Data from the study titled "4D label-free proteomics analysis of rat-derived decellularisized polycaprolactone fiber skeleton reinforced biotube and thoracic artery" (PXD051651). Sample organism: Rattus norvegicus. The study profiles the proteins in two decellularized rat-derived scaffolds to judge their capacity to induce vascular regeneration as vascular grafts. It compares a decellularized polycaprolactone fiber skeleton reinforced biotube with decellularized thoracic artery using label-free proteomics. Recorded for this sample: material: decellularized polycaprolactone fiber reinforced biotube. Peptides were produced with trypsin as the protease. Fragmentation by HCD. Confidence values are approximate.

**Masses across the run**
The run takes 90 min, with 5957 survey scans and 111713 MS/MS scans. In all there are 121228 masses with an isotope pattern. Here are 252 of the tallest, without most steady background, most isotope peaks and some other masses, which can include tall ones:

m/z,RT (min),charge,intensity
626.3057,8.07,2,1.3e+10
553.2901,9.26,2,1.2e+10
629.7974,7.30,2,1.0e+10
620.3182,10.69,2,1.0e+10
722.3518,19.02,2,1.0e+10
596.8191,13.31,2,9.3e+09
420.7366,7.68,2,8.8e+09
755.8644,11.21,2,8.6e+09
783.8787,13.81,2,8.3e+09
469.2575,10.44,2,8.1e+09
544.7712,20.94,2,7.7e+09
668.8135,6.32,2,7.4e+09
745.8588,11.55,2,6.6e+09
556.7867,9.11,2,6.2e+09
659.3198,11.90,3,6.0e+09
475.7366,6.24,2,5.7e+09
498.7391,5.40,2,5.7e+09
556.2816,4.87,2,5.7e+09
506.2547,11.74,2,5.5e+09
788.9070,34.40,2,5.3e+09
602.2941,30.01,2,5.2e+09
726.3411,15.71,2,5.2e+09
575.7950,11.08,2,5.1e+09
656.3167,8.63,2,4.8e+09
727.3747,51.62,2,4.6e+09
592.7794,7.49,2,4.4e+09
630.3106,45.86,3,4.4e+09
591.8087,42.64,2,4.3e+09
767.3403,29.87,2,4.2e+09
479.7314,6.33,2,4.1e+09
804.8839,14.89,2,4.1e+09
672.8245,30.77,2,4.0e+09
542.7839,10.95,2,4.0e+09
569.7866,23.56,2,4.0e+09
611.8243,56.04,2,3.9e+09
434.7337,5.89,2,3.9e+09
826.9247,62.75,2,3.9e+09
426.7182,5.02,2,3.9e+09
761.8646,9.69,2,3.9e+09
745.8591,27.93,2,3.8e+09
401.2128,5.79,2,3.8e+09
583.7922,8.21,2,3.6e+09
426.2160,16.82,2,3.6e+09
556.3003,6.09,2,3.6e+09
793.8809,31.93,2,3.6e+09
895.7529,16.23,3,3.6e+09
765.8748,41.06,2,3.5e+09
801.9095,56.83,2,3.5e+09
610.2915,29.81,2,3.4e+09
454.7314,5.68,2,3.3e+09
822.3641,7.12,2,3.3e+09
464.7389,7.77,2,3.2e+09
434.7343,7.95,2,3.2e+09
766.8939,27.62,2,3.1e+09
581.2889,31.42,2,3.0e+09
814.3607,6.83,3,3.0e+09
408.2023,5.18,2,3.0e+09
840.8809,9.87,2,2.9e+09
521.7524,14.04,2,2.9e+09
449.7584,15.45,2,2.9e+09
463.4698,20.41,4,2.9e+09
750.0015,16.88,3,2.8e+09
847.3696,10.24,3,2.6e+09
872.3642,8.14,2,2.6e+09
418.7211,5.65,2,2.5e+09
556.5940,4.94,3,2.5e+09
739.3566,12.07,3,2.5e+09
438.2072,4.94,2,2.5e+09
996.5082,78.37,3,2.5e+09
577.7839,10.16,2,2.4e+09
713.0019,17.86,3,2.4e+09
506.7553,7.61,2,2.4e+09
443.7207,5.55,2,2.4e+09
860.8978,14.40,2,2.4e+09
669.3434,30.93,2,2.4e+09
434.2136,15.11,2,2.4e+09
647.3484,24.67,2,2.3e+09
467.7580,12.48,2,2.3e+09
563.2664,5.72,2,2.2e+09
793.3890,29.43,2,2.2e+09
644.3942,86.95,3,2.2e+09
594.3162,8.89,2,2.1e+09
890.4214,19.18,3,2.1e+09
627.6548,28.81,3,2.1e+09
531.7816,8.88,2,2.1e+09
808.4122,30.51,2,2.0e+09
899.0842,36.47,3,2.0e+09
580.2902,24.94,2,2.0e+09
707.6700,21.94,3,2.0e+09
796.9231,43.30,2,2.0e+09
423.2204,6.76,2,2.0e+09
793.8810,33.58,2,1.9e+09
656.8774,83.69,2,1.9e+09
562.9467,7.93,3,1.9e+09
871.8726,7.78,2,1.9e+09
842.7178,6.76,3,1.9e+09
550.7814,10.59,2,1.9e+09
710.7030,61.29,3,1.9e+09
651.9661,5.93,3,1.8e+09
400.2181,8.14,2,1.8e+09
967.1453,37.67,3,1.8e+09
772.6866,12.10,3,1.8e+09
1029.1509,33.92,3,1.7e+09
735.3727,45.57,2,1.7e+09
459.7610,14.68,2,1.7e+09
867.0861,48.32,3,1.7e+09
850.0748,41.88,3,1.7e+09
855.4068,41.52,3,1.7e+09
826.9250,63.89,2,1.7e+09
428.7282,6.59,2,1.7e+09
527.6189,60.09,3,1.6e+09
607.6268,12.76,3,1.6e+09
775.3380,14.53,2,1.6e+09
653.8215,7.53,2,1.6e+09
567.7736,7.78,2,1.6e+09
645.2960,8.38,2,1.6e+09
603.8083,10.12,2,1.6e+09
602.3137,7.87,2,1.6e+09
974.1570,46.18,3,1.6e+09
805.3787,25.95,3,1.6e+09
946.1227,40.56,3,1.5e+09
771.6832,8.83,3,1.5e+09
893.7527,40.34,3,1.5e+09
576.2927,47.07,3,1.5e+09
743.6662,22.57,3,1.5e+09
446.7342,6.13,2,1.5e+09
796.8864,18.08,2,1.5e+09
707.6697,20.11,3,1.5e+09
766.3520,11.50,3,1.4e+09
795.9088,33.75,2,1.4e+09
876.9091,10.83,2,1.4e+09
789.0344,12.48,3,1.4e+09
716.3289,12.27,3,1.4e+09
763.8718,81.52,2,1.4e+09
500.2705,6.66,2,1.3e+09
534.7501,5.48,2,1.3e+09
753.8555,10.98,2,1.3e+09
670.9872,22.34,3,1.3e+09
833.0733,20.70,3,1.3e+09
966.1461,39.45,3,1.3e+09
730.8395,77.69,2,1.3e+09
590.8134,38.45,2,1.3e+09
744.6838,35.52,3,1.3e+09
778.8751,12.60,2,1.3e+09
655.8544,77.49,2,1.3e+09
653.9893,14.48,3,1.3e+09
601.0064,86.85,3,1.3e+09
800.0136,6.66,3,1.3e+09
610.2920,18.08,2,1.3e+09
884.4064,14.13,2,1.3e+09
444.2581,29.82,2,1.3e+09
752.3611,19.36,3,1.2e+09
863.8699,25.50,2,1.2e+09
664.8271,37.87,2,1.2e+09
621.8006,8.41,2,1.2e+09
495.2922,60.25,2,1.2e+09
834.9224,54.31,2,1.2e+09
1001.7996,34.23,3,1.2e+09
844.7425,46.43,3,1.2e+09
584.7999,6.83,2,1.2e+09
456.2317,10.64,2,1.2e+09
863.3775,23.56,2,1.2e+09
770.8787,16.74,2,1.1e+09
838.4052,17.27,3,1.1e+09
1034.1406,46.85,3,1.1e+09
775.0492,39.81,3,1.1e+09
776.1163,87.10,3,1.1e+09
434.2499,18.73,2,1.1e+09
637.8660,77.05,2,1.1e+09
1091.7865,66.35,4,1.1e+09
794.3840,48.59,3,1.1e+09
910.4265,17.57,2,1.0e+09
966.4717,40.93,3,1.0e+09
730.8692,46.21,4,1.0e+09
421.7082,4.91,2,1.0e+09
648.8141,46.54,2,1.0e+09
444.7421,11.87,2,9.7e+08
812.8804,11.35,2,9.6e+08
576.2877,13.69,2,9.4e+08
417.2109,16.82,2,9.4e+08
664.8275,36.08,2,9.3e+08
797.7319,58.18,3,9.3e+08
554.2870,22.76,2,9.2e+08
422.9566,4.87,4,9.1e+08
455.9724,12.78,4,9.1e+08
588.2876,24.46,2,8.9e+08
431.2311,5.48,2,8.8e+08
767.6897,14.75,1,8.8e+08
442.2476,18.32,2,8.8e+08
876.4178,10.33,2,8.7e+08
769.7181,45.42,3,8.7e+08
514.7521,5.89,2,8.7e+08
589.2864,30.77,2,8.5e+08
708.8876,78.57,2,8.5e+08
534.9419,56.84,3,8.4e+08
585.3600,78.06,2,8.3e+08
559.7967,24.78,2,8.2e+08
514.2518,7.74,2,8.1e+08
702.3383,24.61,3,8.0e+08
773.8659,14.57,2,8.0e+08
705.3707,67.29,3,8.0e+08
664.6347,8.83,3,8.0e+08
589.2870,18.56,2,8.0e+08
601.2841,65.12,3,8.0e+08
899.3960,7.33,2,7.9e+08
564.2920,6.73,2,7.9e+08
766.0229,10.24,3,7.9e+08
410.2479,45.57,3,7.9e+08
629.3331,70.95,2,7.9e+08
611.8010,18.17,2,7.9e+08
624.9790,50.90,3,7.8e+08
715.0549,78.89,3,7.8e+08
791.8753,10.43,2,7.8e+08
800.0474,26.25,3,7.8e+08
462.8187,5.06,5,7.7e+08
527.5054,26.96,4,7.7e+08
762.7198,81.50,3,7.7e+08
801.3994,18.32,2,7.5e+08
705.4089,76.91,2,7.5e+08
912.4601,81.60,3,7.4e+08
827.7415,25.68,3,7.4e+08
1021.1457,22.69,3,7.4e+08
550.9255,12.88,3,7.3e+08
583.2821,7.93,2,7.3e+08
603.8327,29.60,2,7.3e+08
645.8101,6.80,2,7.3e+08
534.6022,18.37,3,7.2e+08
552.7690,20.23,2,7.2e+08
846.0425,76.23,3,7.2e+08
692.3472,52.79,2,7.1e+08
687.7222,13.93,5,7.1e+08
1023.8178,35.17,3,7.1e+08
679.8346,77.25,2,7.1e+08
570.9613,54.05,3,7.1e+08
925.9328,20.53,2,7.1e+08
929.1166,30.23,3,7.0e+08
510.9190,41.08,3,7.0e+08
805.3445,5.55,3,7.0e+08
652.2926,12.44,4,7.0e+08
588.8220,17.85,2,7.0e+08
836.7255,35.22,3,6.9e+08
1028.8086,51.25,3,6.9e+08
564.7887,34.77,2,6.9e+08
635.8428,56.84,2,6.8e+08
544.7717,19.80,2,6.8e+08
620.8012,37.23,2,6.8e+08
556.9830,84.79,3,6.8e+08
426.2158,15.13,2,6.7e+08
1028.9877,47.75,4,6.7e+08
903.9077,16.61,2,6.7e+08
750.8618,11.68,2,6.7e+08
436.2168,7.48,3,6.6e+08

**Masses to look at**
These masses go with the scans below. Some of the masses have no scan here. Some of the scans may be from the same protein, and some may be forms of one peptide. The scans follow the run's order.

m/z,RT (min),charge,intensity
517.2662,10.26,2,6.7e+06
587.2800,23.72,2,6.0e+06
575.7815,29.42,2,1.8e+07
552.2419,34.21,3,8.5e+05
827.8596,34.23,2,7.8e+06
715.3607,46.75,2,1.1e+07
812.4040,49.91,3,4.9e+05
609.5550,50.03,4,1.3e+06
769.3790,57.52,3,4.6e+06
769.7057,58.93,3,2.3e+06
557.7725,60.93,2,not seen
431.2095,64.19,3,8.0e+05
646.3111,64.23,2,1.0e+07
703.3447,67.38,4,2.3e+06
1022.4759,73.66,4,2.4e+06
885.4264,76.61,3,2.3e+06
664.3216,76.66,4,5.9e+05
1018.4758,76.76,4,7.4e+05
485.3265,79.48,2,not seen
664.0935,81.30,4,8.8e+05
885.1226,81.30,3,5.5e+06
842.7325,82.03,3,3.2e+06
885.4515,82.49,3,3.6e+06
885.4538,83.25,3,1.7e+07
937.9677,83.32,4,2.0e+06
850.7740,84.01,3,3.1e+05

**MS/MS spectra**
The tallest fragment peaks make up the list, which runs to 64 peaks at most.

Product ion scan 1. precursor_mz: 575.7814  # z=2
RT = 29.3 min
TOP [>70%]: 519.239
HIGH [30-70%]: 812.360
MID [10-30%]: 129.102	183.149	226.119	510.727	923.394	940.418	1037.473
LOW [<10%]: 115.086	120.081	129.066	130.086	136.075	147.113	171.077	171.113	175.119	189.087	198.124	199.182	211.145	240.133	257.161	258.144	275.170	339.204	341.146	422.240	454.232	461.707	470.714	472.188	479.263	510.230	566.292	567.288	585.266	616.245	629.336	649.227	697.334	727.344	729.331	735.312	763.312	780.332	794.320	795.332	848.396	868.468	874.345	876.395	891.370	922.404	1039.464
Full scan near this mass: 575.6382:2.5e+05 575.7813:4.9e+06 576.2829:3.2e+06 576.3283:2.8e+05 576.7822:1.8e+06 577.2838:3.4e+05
Peak labels:
mz,ion
120.081,F immonium
129.102,y1-H2O+
130.086,y1-NH3+
147.113,y1+
183.149,a2+
198.124,int PQ-CO
211.145,b2+
226.119,int PQ
257.161,y2-H2O+
258.144,y2-NH3+
275.170,y2+
339.204,b3+
341.146,int PQD
422.240,y3+
454.232,b4+
461.707,y8-H2O++
470.714,y8++
472.188,int PQDM
479.263,y4+
510.230,y9-H2O++
510.727,y9-NH3++
519.239,y9++
566.292,y5+
585.266,b5+
616.245,int PQDMSG
697.334,y6+
729.331,b7+
795.332,y7-NH3+
812.360,y7+
848.396,a8+
876.395,b8+
922.404,y8-H2O+
923.394,y8-NH3+
940.418,y8+
1037.473,y9+
ID: LPQDMSGFQK - 99%
Source protein: Complement component receptor 1-like protein (Cr1l, Q63135)

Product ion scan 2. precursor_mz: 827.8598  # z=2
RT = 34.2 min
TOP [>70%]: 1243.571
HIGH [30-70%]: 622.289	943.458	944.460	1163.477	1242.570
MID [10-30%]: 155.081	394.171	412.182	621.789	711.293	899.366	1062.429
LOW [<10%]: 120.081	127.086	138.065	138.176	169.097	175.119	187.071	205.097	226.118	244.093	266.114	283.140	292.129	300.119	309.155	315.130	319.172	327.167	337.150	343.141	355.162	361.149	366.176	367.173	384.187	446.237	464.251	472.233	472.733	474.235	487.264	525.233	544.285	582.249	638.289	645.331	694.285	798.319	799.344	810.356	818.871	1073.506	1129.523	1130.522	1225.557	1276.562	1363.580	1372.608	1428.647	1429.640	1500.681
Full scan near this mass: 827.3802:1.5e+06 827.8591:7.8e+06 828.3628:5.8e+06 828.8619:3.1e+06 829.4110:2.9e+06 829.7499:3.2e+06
Peak labels:
mz,ion
120.081,F immonium
175.119,y1+
205.097,b2+
292.129,b3+
361.149,b4-H2O+
474.235,b5-H2O+
638.289,y5+
798.319,y6+
899.366,y7+
1062.429,y8+
1163.477,y9+
1276.562,y10+
ID: FGSSITYTC(cam)NEGYR - 99%
Source protein: Complement component receptor 1-like protein (Cr1l, Q63135)

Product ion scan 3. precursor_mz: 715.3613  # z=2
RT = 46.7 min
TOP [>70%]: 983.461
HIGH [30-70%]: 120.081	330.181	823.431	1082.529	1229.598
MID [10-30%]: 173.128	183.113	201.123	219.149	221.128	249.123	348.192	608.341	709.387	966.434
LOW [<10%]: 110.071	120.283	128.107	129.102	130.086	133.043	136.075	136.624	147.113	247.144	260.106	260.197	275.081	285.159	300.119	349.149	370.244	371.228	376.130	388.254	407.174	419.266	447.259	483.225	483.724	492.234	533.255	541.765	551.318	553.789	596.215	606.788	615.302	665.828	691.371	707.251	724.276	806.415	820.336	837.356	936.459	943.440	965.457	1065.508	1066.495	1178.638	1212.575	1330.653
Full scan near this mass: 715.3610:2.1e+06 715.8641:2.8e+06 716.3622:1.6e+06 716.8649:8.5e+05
Peak labels:
mz,ion
120.081,F immonium
129.102,y1-H2O+
130.086,y1-NH3+
133.043,C(cam) immonium
136.075,Y immonium
147.113,y1+
173.128,a2+
183.113,b2-H2O+
201.123,b2+
219.149,int FV-CO
221.128,int TF-CO
247.144,int FV
249.123,int TF
260.106,int VC(cam)
260.197,y2+
275.081,int C(cam)N
330.181,b3-H2O+
348.192,b3+
349.149,int GYQ
370.244,y3-H2O+
371.228,y3-NH3+
376.130,int C(cam)NT
388.254,y3+
407.174,int FVC(cam)
419.266,a4+
447.259,b4+
483.225,y8-H2O++
483.724,y8-NH3++
492.234,y8++
533.255,y9-NH3++
541.765,y9++
551.318,y4+
606.788,y10-NH3++
608.341,y5+
615.302,y10++
665.828,y11++
691.371,y6-H2O+
709.387,y6+
823.431,y7+
965.457,y8-H2O+
966.434,y8-NH3+
983.461,y8+
1065.508,y9-NH3+
1082.529,y9+
1212.575,y10-NH3+
1229.598,y10+
1330.653,y11+
ID: VTFVC(cam)NTGYQLK - 99%
Source protein: Complement component receptor 1-like protein (Cr1l, Q63135)

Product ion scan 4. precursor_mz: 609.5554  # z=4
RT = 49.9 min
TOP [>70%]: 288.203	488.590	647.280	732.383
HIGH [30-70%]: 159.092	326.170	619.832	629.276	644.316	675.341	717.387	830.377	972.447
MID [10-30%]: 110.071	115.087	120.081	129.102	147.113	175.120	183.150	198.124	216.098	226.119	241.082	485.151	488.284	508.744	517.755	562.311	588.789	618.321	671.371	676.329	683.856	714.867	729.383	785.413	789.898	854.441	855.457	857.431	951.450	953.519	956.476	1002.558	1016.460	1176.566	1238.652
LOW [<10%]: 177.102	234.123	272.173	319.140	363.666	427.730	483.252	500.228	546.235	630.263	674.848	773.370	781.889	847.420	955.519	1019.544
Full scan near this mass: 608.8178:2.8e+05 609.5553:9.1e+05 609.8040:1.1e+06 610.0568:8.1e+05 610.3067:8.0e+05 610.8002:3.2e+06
Peak labels:
mz,ion
110.071,H immonium
175.120,y1+
198.124,int PQ-CO
216.098,int NT
226.119,int PQ
288.203,y2+
326.170,int PLD
363.666,b6-H2O++
427.730,y7++
488.590,y13+++
546.235,b4+
562.311,y10++
618.321,y5+
619.832,y11++
629.276,b5-H2O+
630.263,b5-NH3+
647.280,b5+
674.848,y12-H2O++
675.341,y12-NH3++
683.856,y12++
717.387,y6+
732.383,y13++
789.898,y14++
854.441,y7+
857.431,b7+
953.519,y8+
972.447,b8+
1238.652,y11+
ID: KQC(cam)ETPLDPQN(deam)GIVHVNTDIR - 98%
Source protein: Complement component receptor 1-like protein (Cr1l, Q63135)

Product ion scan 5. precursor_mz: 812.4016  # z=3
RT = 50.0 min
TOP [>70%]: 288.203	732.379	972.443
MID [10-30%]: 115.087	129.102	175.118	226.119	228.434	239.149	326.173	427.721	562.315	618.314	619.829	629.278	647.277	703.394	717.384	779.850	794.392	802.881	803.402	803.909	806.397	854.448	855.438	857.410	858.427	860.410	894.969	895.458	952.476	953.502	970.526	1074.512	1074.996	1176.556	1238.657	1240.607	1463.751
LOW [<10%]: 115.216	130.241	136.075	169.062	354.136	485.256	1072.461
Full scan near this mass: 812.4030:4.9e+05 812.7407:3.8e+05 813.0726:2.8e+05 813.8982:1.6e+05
Same neutral mass as scan 4, at another charge and at about the same time. The peaks in common include scan 4's y6+, y7+, y7++, y8+, y10++, y11+, y11++ and y13++.
Peak labels:
mz,ion
175.118,y1+
226.119,int PQ
239.149,b2-H2O+
288.203,y2+
326.173,int PLD
427.721,y7++
562.315,y10++
618.314,y5+
619.829,y11++
629.278,b5-H2O+
647.277,b5+
717.384,y6+
732.379,y13++
806.397,p-H2O+++
854.448,y7+
857.410,b7+
894.969,y16++
953.502,y8+
972.443,b8+
1074.512,b19++
1238.657,y11+
1463.751,y13+
ID: KQC(cam)ETPLDPQN(deam)GIVHVNTDIR - 98%
Source protein: Complement component receptor 1-like protein (Cr1l, Q63135)

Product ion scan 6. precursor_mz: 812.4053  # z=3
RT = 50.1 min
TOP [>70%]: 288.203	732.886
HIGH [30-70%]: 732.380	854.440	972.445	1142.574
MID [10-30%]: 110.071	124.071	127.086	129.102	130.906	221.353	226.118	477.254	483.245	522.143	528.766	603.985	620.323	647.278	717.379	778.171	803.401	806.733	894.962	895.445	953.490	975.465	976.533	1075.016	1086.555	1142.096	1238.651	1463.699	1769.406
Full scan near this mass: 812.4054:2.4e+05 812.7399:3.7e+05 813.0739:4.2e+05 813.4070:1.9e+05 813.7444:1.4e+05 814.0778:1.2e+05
The same neutral mass as scan 4, at another charge and at about the same time. Shared peaks include that scan's b5+, b8+, y2+, y6+, y7+, y11+ and y13++.
Peak labels:
mz,ion
110.071,H immonium
226.118,int PQ
288.203,y2+
477.254,y8++
647.278,b5+
717.379,y6+
732.380,y13++
732.886,y13++ M+1
806.733,p-NH3+++
854.440,y7+
894.962,y16++
972.445,b8+
1238.651,y11+
ID: KQC(cam)ETPLDPQN(deam)GIVHVNTDIR - 85%; else other - 15%
Source protein: Complement component receptor 1-like protein (Cr1l, Q63135)

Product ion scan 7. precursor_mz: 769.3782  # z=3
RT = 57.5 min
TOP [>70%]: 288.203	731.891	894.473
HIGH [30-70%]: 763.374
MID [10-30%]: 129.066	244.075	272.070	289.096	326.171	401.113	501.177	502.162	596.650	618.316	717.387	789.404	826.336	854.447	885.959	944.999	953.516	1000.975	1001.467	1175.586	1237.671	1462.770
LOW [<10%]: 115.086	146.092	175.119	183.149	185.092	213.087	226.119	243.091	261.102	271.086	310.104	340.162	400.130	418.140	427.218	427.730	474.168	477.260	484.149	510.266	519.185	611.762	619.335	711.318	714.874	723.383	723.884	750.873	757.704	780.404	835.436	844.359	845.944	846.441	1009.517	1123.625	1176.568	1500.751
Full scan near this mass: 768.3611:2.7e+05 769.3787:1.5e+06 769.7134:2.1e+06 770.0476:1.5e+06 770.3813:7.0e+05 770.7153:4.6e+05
Compared with scan 5, this peptide measures about 129.07 Da lighter. The peaks in common include that scan's y1+, y2+, y5+, y6+, y7+, y7++ and y8+.
Peak labels:
mz,ion
175.119,y1+
185.092,int DP-CO
213.087,int DP
226.119,int PQ
261.102,a2+
271.086,b2-H2O+
272.070,b2-NH3+
288.203,y2+
289.096,b2+
326.171,int PLD
340.162,int PQN
400.130,b3-H2O+
401.113,b3-NH3+
418.140,b3+
427.218,int TPLD
427.730,y7++
477.260,y8++
501.177,b4-H2O+
502.162,b4-NH3+
510.266,int PQNGI
519.185,b4+
618.316,y5+
619.335,y11++
711.318,b6-H2O+
717.387,y6+
723.383,y13-NH3++
723.884,y13-NH3++ M+1
731.891,y13++
763.374,p-H2O+++
780.404,y14-H2O++
789.404,y14++
826.336,b7-H2O+
844.359,b7+
845.944,y15++
846.441,y15++ M+1
854.447,y7+
885.959,y16-NH3++
894.473,y16++
944.999,y17++
953.516,y8+
1009.517,y18++
1123.625,y10+
1237.671,y11+
1462.770,y13+
ID: QC(cam)ETPLDPQNGIVHVNTDIR - 99%
Source protein: Complement component receptor 1-like protein (Cr1l, Q63135)

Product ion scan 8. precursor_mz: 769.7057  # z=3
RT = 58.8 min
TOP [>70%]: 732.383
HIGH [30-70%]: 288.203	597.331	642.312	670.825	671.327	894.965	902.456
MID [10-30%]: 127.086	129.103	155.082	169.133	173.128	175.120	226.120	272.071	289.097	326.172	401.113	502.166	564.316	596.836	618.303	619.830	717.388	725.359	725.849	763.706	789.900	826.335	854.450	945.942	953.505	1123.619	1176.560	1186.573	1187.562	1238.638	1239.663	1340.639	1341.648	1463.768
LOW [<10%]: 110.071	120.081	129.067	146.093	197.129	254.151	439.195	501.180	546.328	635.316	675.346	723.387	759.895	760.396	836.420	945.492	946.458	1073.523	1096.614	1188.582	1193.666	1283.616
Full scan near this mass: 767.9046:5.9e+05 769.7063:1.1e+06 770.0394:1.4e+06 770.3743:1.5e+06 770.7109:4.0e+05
Against scan 7, this peptide measures about 0.98 Da heavier. Shared peaks include that scan's b2+, y1+, y2+, y6+, y7+, y8+ and y10+. Moved by the same mass, divided by the ion's charge: scan 7's y11+ to 1238.638, y11++ to 619.830, y13+ to 1463.768, y13++ to 732.383, y14++ to 789.900.
Peak labels:
mz,ion
110.071,H immonium
175.120,y1+
226.120,int PQ
272.071,b2-NH3+
288.203,y2+
289.097,b2+
326.172,int PLD
401.113,b3-NH3+
501.180,b4-H2O+
502.166,b4-NH3+
619.830,y11++
675.346,y12-NH3++
717.388,y6+
723.387,y13-H2O++
732.383,y13++
763.706,p-H2O+++
789.900,y14++
826.335,b7-H2O+
854.450,y7+
894.965,y16++
945.492,y17++
953.505,y8+
1123.619,y10+
1238.638,y11+
1463.768,y13+
ID: QC(cam)ETPLDPQN(deam)GIVHVNTDIR - 99%
Source protein: Complement component receptor 1-like protein (Cr1l, Q63135)

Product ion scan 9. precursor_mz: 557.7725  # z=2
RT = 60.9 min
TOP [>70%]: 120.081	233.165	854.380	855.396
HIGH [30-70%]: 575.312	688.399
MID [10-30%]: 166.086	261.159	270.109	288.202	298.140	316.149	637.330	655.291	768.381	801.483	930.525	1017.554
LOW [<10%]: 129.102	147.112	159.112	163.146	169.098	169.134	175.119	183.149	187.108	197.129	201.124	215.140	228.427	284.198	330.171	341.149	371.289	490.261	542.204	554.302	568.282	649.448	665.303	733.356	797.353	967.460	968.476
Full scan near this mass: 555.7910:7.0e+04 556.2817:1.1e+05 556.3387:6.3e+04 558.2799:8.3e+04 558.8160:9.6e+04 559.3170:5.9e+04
Peak labels:
mz,ion
120.081,F immonium
175.119,y1+
233.165,a2+
261.159,b2+
288.202,y2+
298.140,int SDL-H2O
316.149,int SDL
490.261,y4+
637.330,y5+
797.353,y6+
854.380,y7+
967.460,y8+
ID: FLGC(cam)FSDLR - 99%
Source protein: WD repeat and FYVE domain-containing protein 3 (Wdfy3, A0A8I6A7K7)

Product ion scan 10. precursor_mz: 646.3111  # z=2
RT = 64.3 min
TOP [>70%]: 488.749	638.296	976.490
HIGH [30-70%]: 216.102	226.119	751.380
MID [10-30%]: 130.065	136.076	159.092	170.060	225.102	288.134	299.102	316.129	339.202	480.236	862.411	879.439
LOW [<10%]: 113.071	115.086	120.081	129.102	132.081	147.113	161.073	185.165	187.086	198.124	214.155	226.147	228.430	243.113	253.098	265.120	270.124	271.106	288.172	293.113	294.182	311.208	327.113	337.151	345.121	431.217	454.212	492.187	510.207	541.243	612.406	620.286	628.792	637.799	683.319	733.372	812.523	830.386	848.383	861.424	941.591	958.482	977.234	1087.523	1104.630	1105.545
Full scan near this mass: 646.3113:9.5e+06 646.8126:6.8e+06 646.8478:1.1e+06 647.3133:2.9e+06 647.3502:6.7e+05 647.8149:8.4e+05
Peak labels:
mz,ion
120.081,F immonium
129.102,y1-H2O+
147.113,y1+
159.092,W immonium
198.124,int PQ-CO
226.119,int PQ
288.134,a2+
294.182,y2+
316.129,b2+
327.113,int PSC(cam)-H2O
339.202,int PQL
345.121,int PSC(cam)
431.217,y7-H2O++
454.212,y3+
480.236,y8-NH3++
488.749,y8++
541.243,b4+
620.286,y5-H2O+
637.799,p-NH3++
638.296,y5+
683.319,int PQLPSC(cam)
733.372,b6-H2O+
751.380,b6+
861.424,y7-H2O+
862.411,y7-NH3+
879.439,y7+
958.482,y8-H2O+
976.490,y8+
1087.523,y9-H2O+
ID: WEPQLPSC(cam)FK - 99%
Source protein: Complement component receptor 1-like protein (Cr1l, Q63135)

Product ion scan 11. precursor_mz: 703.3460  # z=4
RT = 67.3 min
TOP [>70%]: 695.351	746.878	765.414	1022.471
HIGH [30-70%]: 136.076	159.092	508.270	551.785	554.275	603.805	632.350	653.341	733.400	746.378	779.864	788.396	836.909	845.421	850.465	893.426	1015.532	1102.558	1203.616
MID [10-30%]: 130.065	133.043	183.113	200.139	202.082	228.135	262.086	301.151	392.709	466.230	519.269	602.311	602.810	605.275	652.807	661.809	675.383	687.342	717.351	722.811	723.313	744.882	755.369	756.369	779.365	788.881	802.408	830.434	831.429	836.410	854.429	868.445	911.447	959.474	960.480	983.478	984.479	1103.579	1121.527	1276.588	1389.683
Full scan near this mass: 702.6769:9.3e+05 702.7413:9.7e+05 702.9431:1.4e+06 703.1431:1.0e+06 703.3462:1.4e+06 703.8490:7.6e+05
Peak labels:
mz,ion
133.043,C(cam) immonium
159.092,W immonium
200.139,y3-NH3++
202.082,int NS
262.086,int TC(cam)
301.151,int VNS
508.270,y8++
519.269,b4+
551.785,y9++
602.311,y10++
602.810,y10++ M+1
632.350,b5+
652.807,b11-H2O++
661.809,b11++
695.351,y11++
733.400,b6+
744.882,y12++
788.396,y13++
836.410,y14-H2O++
836.909,y14-NH3++
845.421,y14++
893.426,b7+
959.474,y16++
1015.532,y8+
1022.471,b8+
1102.558,y9+
1121.527,b9+
1203.616,y10+
1389.683,y11+
ID: RQFSITC(cam)EVNSVWTSPQDVC(cam)IRK - 99%
Source protein: Complement component receptor 1-like protein (Cr1l, Q63135)

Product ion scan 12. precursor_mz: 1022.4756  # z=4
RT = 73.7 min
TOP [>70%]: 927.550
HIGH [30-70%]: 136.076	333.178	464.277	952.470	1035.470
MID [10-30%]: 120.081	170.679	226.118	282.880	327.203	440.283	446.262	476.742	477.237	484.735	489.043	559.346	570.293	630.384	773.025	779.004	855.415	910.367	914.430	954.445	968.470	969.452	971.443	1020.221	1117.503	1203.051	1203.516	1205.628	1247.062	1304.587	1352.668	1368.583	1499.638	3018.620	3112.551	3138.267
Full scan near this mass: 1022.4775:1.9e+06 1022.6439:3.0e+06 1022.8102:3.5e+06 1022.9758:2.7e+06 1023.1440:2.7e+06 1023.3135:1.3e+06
Peak labels:
mz,ion
136.076,Y immonium
327.203,int GGLV
333.178,y3+
440.283,b5+
446.262,y4+
464.277,y9++
559.346,y5+
630.384,y6+
927.550,y9+
1035.470,b19++
1203.051,b22++
1205.628,y11+
1352.668,y12+
ID: LGGLVQPHDGQC(cam)HLNEANEYTASDQM(ox)DYPSLALLGEK - 90%
Source protein: Integrin beta (rCG_52552, A6IRK0)

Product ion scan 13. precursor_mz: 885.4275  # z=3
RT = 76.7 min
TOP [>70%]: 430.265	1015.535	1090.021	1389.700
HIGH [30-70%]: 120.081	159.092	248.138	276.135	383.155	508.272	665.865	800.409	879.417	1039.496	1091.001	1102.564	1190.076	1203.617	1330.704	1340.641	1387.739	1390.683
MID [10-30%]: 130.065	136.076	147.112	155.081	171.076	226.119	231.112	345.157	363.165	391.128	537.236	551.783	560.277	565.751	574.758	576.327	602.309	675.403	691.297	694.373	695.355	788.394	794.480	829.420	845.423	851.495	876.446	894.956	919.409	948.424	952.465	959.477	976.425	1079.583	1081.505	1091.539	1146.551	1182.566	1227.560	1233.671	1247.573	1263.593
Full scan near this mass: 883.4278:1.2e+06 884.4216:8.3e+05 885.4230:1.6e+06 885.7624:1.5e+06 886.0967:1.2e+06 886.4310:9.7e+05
Against scan 11, this peptide measures about 156.09 Da lighter. The peaks in common include that scan's y9++, y10+, y10++, y11+, y11++, y13++, y14++ and y16++. Moved by the same mass: scan 11's b4+ to 363.165 (b3+ here).
Peak labels:
mz,ion
120.081,F immonium
147.112,y1+
159.092,W immonium
226.119,int PQ
248.138,a2+
276.135,b2+
345.157,b3-H2O+
363.165,b3+
391.128,int TC(cam)E
508.272,y8++
551.783,y9++
560.277,b5-NH3+
576.327,y4+
602.309,y10++
675.403,y5+
695.355,y11++
788.394,y13++
845.423,y14++
879.417,p-H2O+++
894.956,y15++
948.424,b8-NH3+
959.477,y16++
1015.535,y8+
1039.496,y17++
1081.505,y18-NH3++
1090.021,y18++
1102.564,y9+
1146.551,y19++
1190.076,y20++
1203.617,y10+
1247.573,b11-H2O+
1263.593,y21++
1389.700,y11+
ID: QFSITC(cam)EVNSVWTSPQDVC(cam)IRK - 99%
Source protein: Complement component receptor 1-like protein (Cr1l, Q63135)

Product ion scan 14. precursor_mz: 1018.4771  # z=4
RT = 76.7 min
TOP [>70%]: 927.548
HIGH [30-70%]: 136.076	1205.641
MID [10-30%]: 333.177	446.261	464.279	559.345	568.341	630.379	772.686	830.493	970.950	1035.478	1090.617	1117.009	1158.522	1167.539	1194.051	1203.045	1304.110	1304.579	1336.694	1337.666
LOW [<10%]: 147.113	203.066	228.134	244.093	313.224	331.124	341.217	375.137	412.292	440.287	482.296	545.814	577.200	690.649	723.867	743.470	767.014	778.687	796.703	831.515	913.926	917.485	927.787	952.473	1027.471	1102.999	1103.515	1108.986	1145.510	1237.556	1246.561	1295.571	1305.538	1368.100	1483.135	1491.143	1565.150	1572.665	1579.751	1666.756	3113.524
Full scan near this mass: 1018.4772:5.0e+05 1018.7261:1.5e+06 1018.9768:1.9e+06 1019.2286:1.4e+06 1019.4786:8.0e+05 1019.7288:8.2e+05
Compared with scan 12, this peptide measures about 15.99 Da lighter. The peaks in common include that scan's b22++, y3+, y4+, y5+, y6+, y9+, y9++ and y11+. Shifted by that mass: that scan's y12+ to 1336.694.
Peak labels:
mz,ion
136.076,Y immonium
147.113,y1+
203.066,int SD
228.134,b3+
244.093,int NE
313.224,a4+
331.124,int SDQ
333.177,y3+
341.217,b4+
412.292,a5+
440.287,b5+
446.261,y4+
464.279,y9++
482.296,int PSLAL
545.814,y10++
559.345,y5+
568.341,b6+
630.379,y6+
690.649,b19+++
723.867,y13-H2O++
743.470,y7+
778.687,b21+++
830.493,y8+
913.926,b17++
917.485,b9+
927.548,y9+
970.950,b18++
1035.478,b19++
1090.617,y10+
1117.009,b20++
1158.522,y21++
1167.539,b21++
1194.051,b22-H2O++
1203.045,b22++
1205.641,y11+
1237.556,b23-H2O++
1246.561,b23++
1295.571,b24-NH3++
1336.694,y12+
1368.100,b25++
1491.143,b27++
1572.665,b28++
1579.751,y14+
ID: LGGLVQPHDGQC(cam)HLNEANEYTASDQMDYPSLALLGEK - 99%
Source protein: Integrin beta (rCG_52552, A6IRK0)

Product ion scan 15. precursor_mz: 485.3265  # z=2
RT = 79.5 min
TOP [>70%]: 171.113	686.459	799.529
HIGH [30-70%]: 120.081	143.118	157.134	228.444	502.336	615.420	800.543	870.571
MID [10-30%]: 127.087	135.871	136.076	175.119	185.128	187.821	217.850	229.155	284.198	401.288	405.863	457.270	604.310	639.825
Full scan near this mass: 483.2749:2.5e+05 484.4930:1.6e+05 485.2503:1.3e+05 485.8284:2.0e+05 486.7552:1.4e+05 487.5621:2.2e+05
Peak labels:
mz,ion
143.118,a2+
157.134,int AL-CO
171.113,b2+
175.119,y1+
185.128,int AL
284.198,b3+
401.288,y3+
502.336,y4+
615.420,y5+
686.459,y6+
870.571,y8+
ID: VALALTLLR - 90%; else VAIALTLLR - 10%
Mass alone cannot separate the I and L versions.
Source protein: Cytochrome P450 4F1 (Cyp4f1, P33274) (or a close relative)

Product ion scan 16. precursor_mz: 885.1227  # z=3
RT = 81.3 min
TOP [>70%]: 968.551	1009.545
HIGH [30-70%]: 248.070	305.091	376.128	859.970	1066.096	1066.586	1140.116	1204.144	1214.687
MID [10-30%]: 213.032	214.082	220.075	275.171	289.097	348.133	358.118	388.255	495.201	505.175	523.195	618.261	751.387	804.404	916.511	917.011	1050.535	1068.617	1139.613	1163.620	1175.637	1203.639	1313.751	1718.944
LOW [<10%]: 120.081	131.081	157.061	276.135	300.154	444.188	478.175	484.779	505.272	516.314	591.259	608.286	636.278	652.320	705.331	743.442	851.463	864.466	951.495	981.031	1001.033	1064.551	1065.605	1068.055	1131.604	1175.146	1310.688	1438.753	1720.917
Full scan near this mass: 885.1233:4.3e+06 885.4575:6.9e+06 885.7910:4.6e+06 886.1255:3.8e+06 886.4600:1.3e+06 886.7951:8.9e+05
Peak labels:
mz,ion
120.081,F immonium
220.075,a2+
248.070,b2+
275.171,y3+
276.135,int GAF
289.097,int C(cam)GA
300.154,int LGE
305.091,b3+
348.133,a4+
358.118,b4-H2O+
376.128,b4+
388.255,y4+
484.779,y9++
495.201,a5+
516.314,y5+
523.195,b5+
608.286,a6+
636.278,b6+
652.320,int PNGHVF
743.442,y7+
851.463,y16-NH3++
859.970,y16++
916.511,y17++
917.011,y17++ M+1
968.551,y9+
981.031,y18++
1001.033,y19-NH3++
1009.545,y19++
1139.613,y21++
1140.116,y21++ M+1
1175.146,y22++
1175.637,y22++ M+1
1203.639,y23++
1204.144,y23++ M+1
1214.687,y11+
1313.751,y12+
1718.944,y16+
ID: SC(cam)GAFLGELPNGHVFVPQNLQLGAK - 99%
Source protein: Complement component receptor 1-like protein (Cr1l, Q63135)

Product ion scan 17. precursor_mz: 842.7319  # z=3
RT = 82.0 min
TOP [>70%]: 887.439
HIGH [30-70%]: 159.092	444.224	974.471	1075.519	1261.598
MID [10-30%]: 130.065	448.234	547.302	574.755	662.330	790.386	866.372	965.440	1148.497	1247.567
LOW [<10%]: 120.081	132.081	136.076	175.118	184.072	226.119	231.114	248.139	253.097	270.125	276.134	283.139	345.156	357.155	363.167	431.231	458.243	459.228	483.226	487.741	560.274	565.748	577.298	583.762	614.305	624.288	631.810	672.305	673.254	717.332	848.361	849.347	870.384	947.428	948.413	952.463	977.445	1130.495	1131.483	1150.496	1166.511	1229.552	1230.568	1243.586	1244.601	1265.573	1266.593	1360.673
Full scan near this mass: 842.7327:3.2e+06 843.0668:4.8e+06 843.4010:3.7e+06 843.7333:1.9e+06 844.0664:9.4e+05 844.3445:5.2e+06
Against scan 13, the neutral mass is about 128.09 Da lighter. Recurring here: that scan's b2+ and b3+. Shifted by that mass, divided by the ion's charge: that scan's y4+ to 448.234 (y3+ here), y5+ to 547.302 (y4+ here), y8+ to 887.439 (y7+ here), y8++ to 444.224 (y7++ here), y9+ to 974.471 (y8+ here).
Peak labels:
mz,ion
120.081,F immonium
159.092,W immonium
175.118,y1+
226.119,int PQ
248.139,a2+
276.134,b2+
345.156,b3-H2O+
363.167,b3+
444.224,y7++
448.234,y3+
458.243,b4-H2O+
459.228,b4-NH3+
487.741,y8++
547.302,y4+
560.274,b5-NH3+
577.298,b5+
662.330,y5+
790.386,y6+
848.361,b7-H2O+
849.347,b7-NH3+
866.372,b7+
887.439,y7+
947.428,b8-H2O+
948.413,b8-NH3+
965.440,b8+
974.471,y8+
1075.519,y9+
1148.497,b10-H2O+
1166.511,b10+
1243.586,y10-H2O+
1244.601,y10-H2O+ M+1
1247.567,b11-H2O+
1261.598,y10+
1265.573,b11+
1360.673,y11+
ID: QFSITC(cam)EVNSVWTSPQDVC(cam)IR - 99%
Source protein: Complement component receptor 1-like protein (Cr1l, Q63135)

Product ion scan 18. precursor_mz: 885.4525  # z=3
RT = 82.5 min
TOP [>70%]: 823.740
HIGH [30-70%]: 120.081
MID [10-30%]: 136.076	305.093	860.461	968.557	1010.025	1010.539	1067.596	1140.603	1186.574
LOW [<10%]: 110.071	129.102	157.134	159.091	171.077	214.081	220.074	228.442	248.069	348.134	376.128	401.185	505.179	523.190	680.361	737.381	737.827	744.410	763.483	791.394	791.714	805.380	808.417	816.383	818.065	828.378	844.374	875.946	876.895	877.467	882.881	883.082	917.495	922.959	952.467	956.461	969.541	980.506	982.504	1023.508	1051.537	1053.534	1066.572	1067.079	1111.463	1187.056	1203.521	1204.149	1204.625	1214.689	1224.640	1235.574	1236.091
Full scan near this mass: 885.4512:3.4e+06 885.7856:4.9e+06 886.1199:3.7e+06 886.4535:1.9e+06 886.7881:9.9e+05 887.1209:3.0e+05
Compared with scan 16, this peptide measures about 0.99 Da heavier. Shared peaks include that scan's b2+, b3+, b4+, b5+, y9+ and y11+. Shifted by that mass, divided by the ion's charge: that scan's y16++ to 860.461, y19++ to 1010.025, y23++ to 1204.149.
Peak labels:
mz,ion
110.071,H immonium
120.081,F immonium
129.102,y1-H2O+
220.074,a2+
248.069,b2+
305.093,b3+
348.134,a4+
376.128,b4+
505.179,b5-H2O+
523.190,b5+
860.461,y16++
956.461,b18++
968.557,y9+
1010.025,y19++
1066.572,y20++
1067.079,y20++ M+1
1204.149,y23++
1214.689,y11+
ID: SC(cam)GAFLGELPN(deam)GHVFVPQNLQLGAK - 80%; else other - 20%
Source protein: Complement component receptor 1-like protein (Cr1l, Q63135), if the peptide is right

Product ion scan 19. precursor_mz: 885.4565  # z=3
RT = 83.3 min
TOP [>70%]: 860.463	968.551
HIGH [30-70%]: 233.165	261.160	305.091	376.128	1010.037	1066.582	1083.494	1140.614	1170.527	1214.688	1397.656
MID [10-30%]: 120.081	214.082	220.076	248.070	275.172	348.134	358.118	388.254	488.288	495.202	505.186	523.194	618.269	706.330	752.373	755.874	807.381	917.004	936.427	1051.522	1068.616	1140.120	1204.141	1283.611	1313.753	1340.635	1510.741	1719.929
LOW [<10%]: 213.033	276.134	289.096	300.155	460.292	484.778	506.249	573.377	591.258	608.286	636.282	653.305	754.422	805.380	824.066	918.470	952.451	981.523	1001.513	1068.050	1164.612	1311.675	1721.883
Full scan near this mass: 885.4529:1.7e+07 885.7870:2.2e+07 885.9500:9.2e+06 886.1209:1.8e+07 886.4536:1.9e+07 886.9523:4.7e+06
Against scan 16, the neutral mass is about 1.00 Da heavier. Shared peaks include that scan's b5+, b6+, y3+, y4+, y9+, y9++, y11+ and y12+. Shifted by that mass, divided by the ion's charge: that scan's y16+ to 1719.929, y16++ to 860.463, y17++ to 917.004, y18++ to 981.523, y19++ to 1010.037.
Peak labels:
mz,ion
120.081,F immonium
220.076,a2+
233.165,int FL-CO
248.070,b2+
261.160,int FL
275.172,y3+
276.134,int GAF
289.096,int C(cam)GA
300.155,int LGE
305.091,b3+
348.134,a4+
358.118,b4-H2O+
376.128,b4+
388.254,y4+
484.778,y9++
495.202,a5+
505.186,b5-H2O+
523.194,b5+
608.286,a6+
618.269,b6-H2O+
636.282,b6+
653.305,int PN(deam)GHVF
754.422,y14++
860.463,y16++
917.004,y17++
968.551,y9+
981.523,y18++
1001.513,y19-NH3++
1010.037,y19++
1066.582,y20++
1140.120,y21++
1140.614,y21++ M+1
1204.141,y23++
1214.688,y11+
1313.753,y12+
1719.929,y16+
ID: SC(cam)GAFLGELPN(deam)GHVFVPQNLQLGAK - 90%
Source protein: Complement component receptor 1-like protein (Cr1l, Q63135)

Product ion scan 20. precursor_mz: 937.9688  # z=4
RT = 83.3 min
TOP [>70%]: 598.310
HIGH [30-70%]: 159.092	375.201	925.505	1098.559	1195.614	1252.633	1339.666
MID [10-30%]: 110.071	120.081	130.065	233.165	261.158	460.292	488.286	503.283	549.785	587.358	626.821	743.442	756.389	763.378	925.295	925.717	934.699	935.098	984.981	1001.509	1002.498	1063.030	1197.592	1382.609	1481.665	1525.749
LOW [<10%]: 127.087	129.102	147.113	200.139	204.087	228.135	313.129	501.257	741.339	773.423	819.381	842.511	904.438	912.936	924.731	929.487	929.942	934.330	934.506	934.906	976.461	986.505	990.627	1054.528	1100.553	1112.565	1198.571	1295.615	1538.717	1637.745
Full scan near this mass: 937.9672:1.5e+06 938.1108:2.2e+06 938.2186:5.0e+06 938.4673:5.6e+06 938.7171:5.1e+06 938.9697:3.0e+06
Peak labels:
mz,ion
110.071,H immonium
120.081,F immonium
129.102,y1-H2O+
147.113,y1+
159.092,W immonium
200.139,int NL-CO
228.135,int NL
233.165,a2+
261.158,b2+
375.201,b3+
460.292,a4+
488.286,b4+
501.257,y8++
503.283,y4+
549.785,y9++
587.358,b5+
598.310,y10++
626.821,y11++
756.389,b7-NH3+
763.378,y13++
773.423,b7+
976.461,b18-NH3++
984.981,b18++
1001.509,y8+
1063.030,b20++
1098.559,y9+
1112.565,b21++
1195.614,y10+
1252.633,y11+
1339.666,y12+
1525.749,y13+
1538.717,b14-NH3+
ID: LFNLVGEPSIHC(cam)TSIDGQVGVWSGPPPQC(cam)IELNK - 90%
Source protein: Complement component receptor 1-like protein (Cr1l, Q63135)

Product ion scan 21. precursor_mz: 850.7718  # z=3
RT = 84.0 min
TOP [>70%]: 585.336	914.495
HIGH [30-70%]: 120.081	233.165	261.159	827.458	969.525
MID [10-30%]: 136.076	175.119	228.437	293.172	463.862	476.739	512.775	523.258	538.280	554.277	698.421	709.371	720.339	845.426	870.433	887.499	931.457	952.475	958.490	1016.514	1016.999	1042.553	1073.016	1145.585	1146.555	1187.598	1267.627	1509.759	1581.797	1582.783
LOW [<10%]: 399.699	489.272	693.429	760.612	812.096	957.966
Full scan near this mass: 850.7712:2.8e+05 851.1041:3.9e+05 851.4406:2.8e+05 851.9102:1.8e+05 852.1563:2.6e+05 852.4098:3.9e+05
Peak labels:
mz,ion
120.081,F immonium
175.119,y1+
233.165,a2+
261.159,b2+
293.172,y5++
512.775,y9-H2O++
523.258,b4+
585.336,y5+
698.421,y6+
827.458,y7+
914.495,y8+
969.525,b8+
1042.553,y9+
1145.585,y22++
1267.627,y13-NH3+
1581.797,y16+
ID: LFFDLPHVPEAGGGAQSELPLAER - 90%
Source protein: WD repeat and FYVE domain-containing protein 3 (Wdfy3, A0A8I6A7K7)

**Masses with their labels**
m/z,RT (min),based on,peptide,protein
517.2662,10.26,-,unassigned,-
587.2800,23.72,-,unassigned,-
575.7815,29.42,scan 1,LPQDMSGFQK,Cr1l
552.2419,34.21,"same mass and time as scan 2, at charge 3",FGSSITYTC(cam)NEGYR,Cr1l
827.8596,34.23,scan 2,FGSSITYTC(cam)NEGYR,Cr1l
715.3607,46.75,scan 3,VTFVC(cam)NTGYQLK,Cr1l
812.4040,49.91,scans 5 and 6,KQC(cam)ETPLDPQN(deam)GIVHVNTDIR,Cr1l
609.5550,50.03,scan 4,KQC(cam)ETPLDPQN(deam)GIVHVNTDIR,Cr1l
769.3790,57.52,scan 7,QC(cam)ETPLDPQNGIVHVNTDIR,Cr1l
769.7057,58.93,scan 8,QC(cam)ETPLDPQN(deam)GIVHVNTDIR,Cr1l
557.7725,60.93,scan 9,FLGC(cam)FSDLR,Wdfy3
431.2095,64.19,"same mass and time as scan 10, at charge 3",WEPQLPSC(cam)FK,Cr1l
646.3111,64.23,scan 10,WEPQLPSC(cam)FK,Cr1l
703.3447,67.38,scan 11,RQFSITC(cam)EVNSVWTSPQDVC(cam)IRK,Cr1l
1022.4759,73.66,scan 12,LGGLVQPHDGQC(cam)HLNEANEYTASDQM(ox)DYPSLALLGEK,Integrin beta (A6IRK0)
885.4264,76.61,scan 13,QFSITC(cam)EVNSVWTSPQDVC(cam)IRK,Cr1l
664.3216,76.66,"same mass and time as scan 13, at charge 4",QFSITC(cam)EVNSVWTSPQDVC(cam)IRK,Cr1l
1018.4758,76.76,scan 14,LGGLVQPHDGQC(cam)HLNEANEYTASDQMDYPSLALLGEK,Integrin beta (A6IRK0)
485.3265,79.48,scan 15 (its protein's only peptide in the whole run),VALALTLLR,Cyp4f1 (or a close relative) (rests on one peptide)
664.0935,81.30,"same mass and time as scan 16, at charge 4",SC(cam)GAFLGELPNGHVFVPQNLQLGAK,Cr1l
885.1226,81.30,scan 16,SC(cam)GAFLGELPNGHVFVPQNLQLGAK,Cr1l
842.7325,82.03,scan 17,QFSITC(cam)EVNSVWTSPQDVC(cam)IR,Cr1l
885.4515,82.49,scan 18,SC(cam)GAFLGELPN(deam)GHVFVPQNLQLGAK (uncertain),"Cr1l, if the peptide is right"
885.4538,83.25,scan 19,SC(cam)GAFLGELPN(deam)GHVFVPQNLQLGAK,Cr1l
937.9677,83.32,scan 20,LFNLVGEPSIHC(cam)TSIDGQVGVWSGPPPQC(cam)IELNK,Cr1l
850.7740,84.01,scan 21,LFFDLPHVPEAGGGAQSELPLAER,Wdfy3

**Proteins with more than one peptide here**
- Scans 1, 2, 3, 4, 5, 6, 7, 8, 10, 11, 13, 16, 17, 19 and 20: 11 peptides of Complement component receptor 1-like protein (Cr1l, Q63135). These scans cover residues 75-131, 199-232, 281-290, 293-329 and 359-368 of its 559 residues. Scan 18 may belong here too.
- Scans 9 and 21: 2 peptides of WD repeat and FYVE domain-containing protein 3 (Wdfy3, A0A8I6A7K7). These scans cover residues 159-182 and 721-729 of its 3525 residues.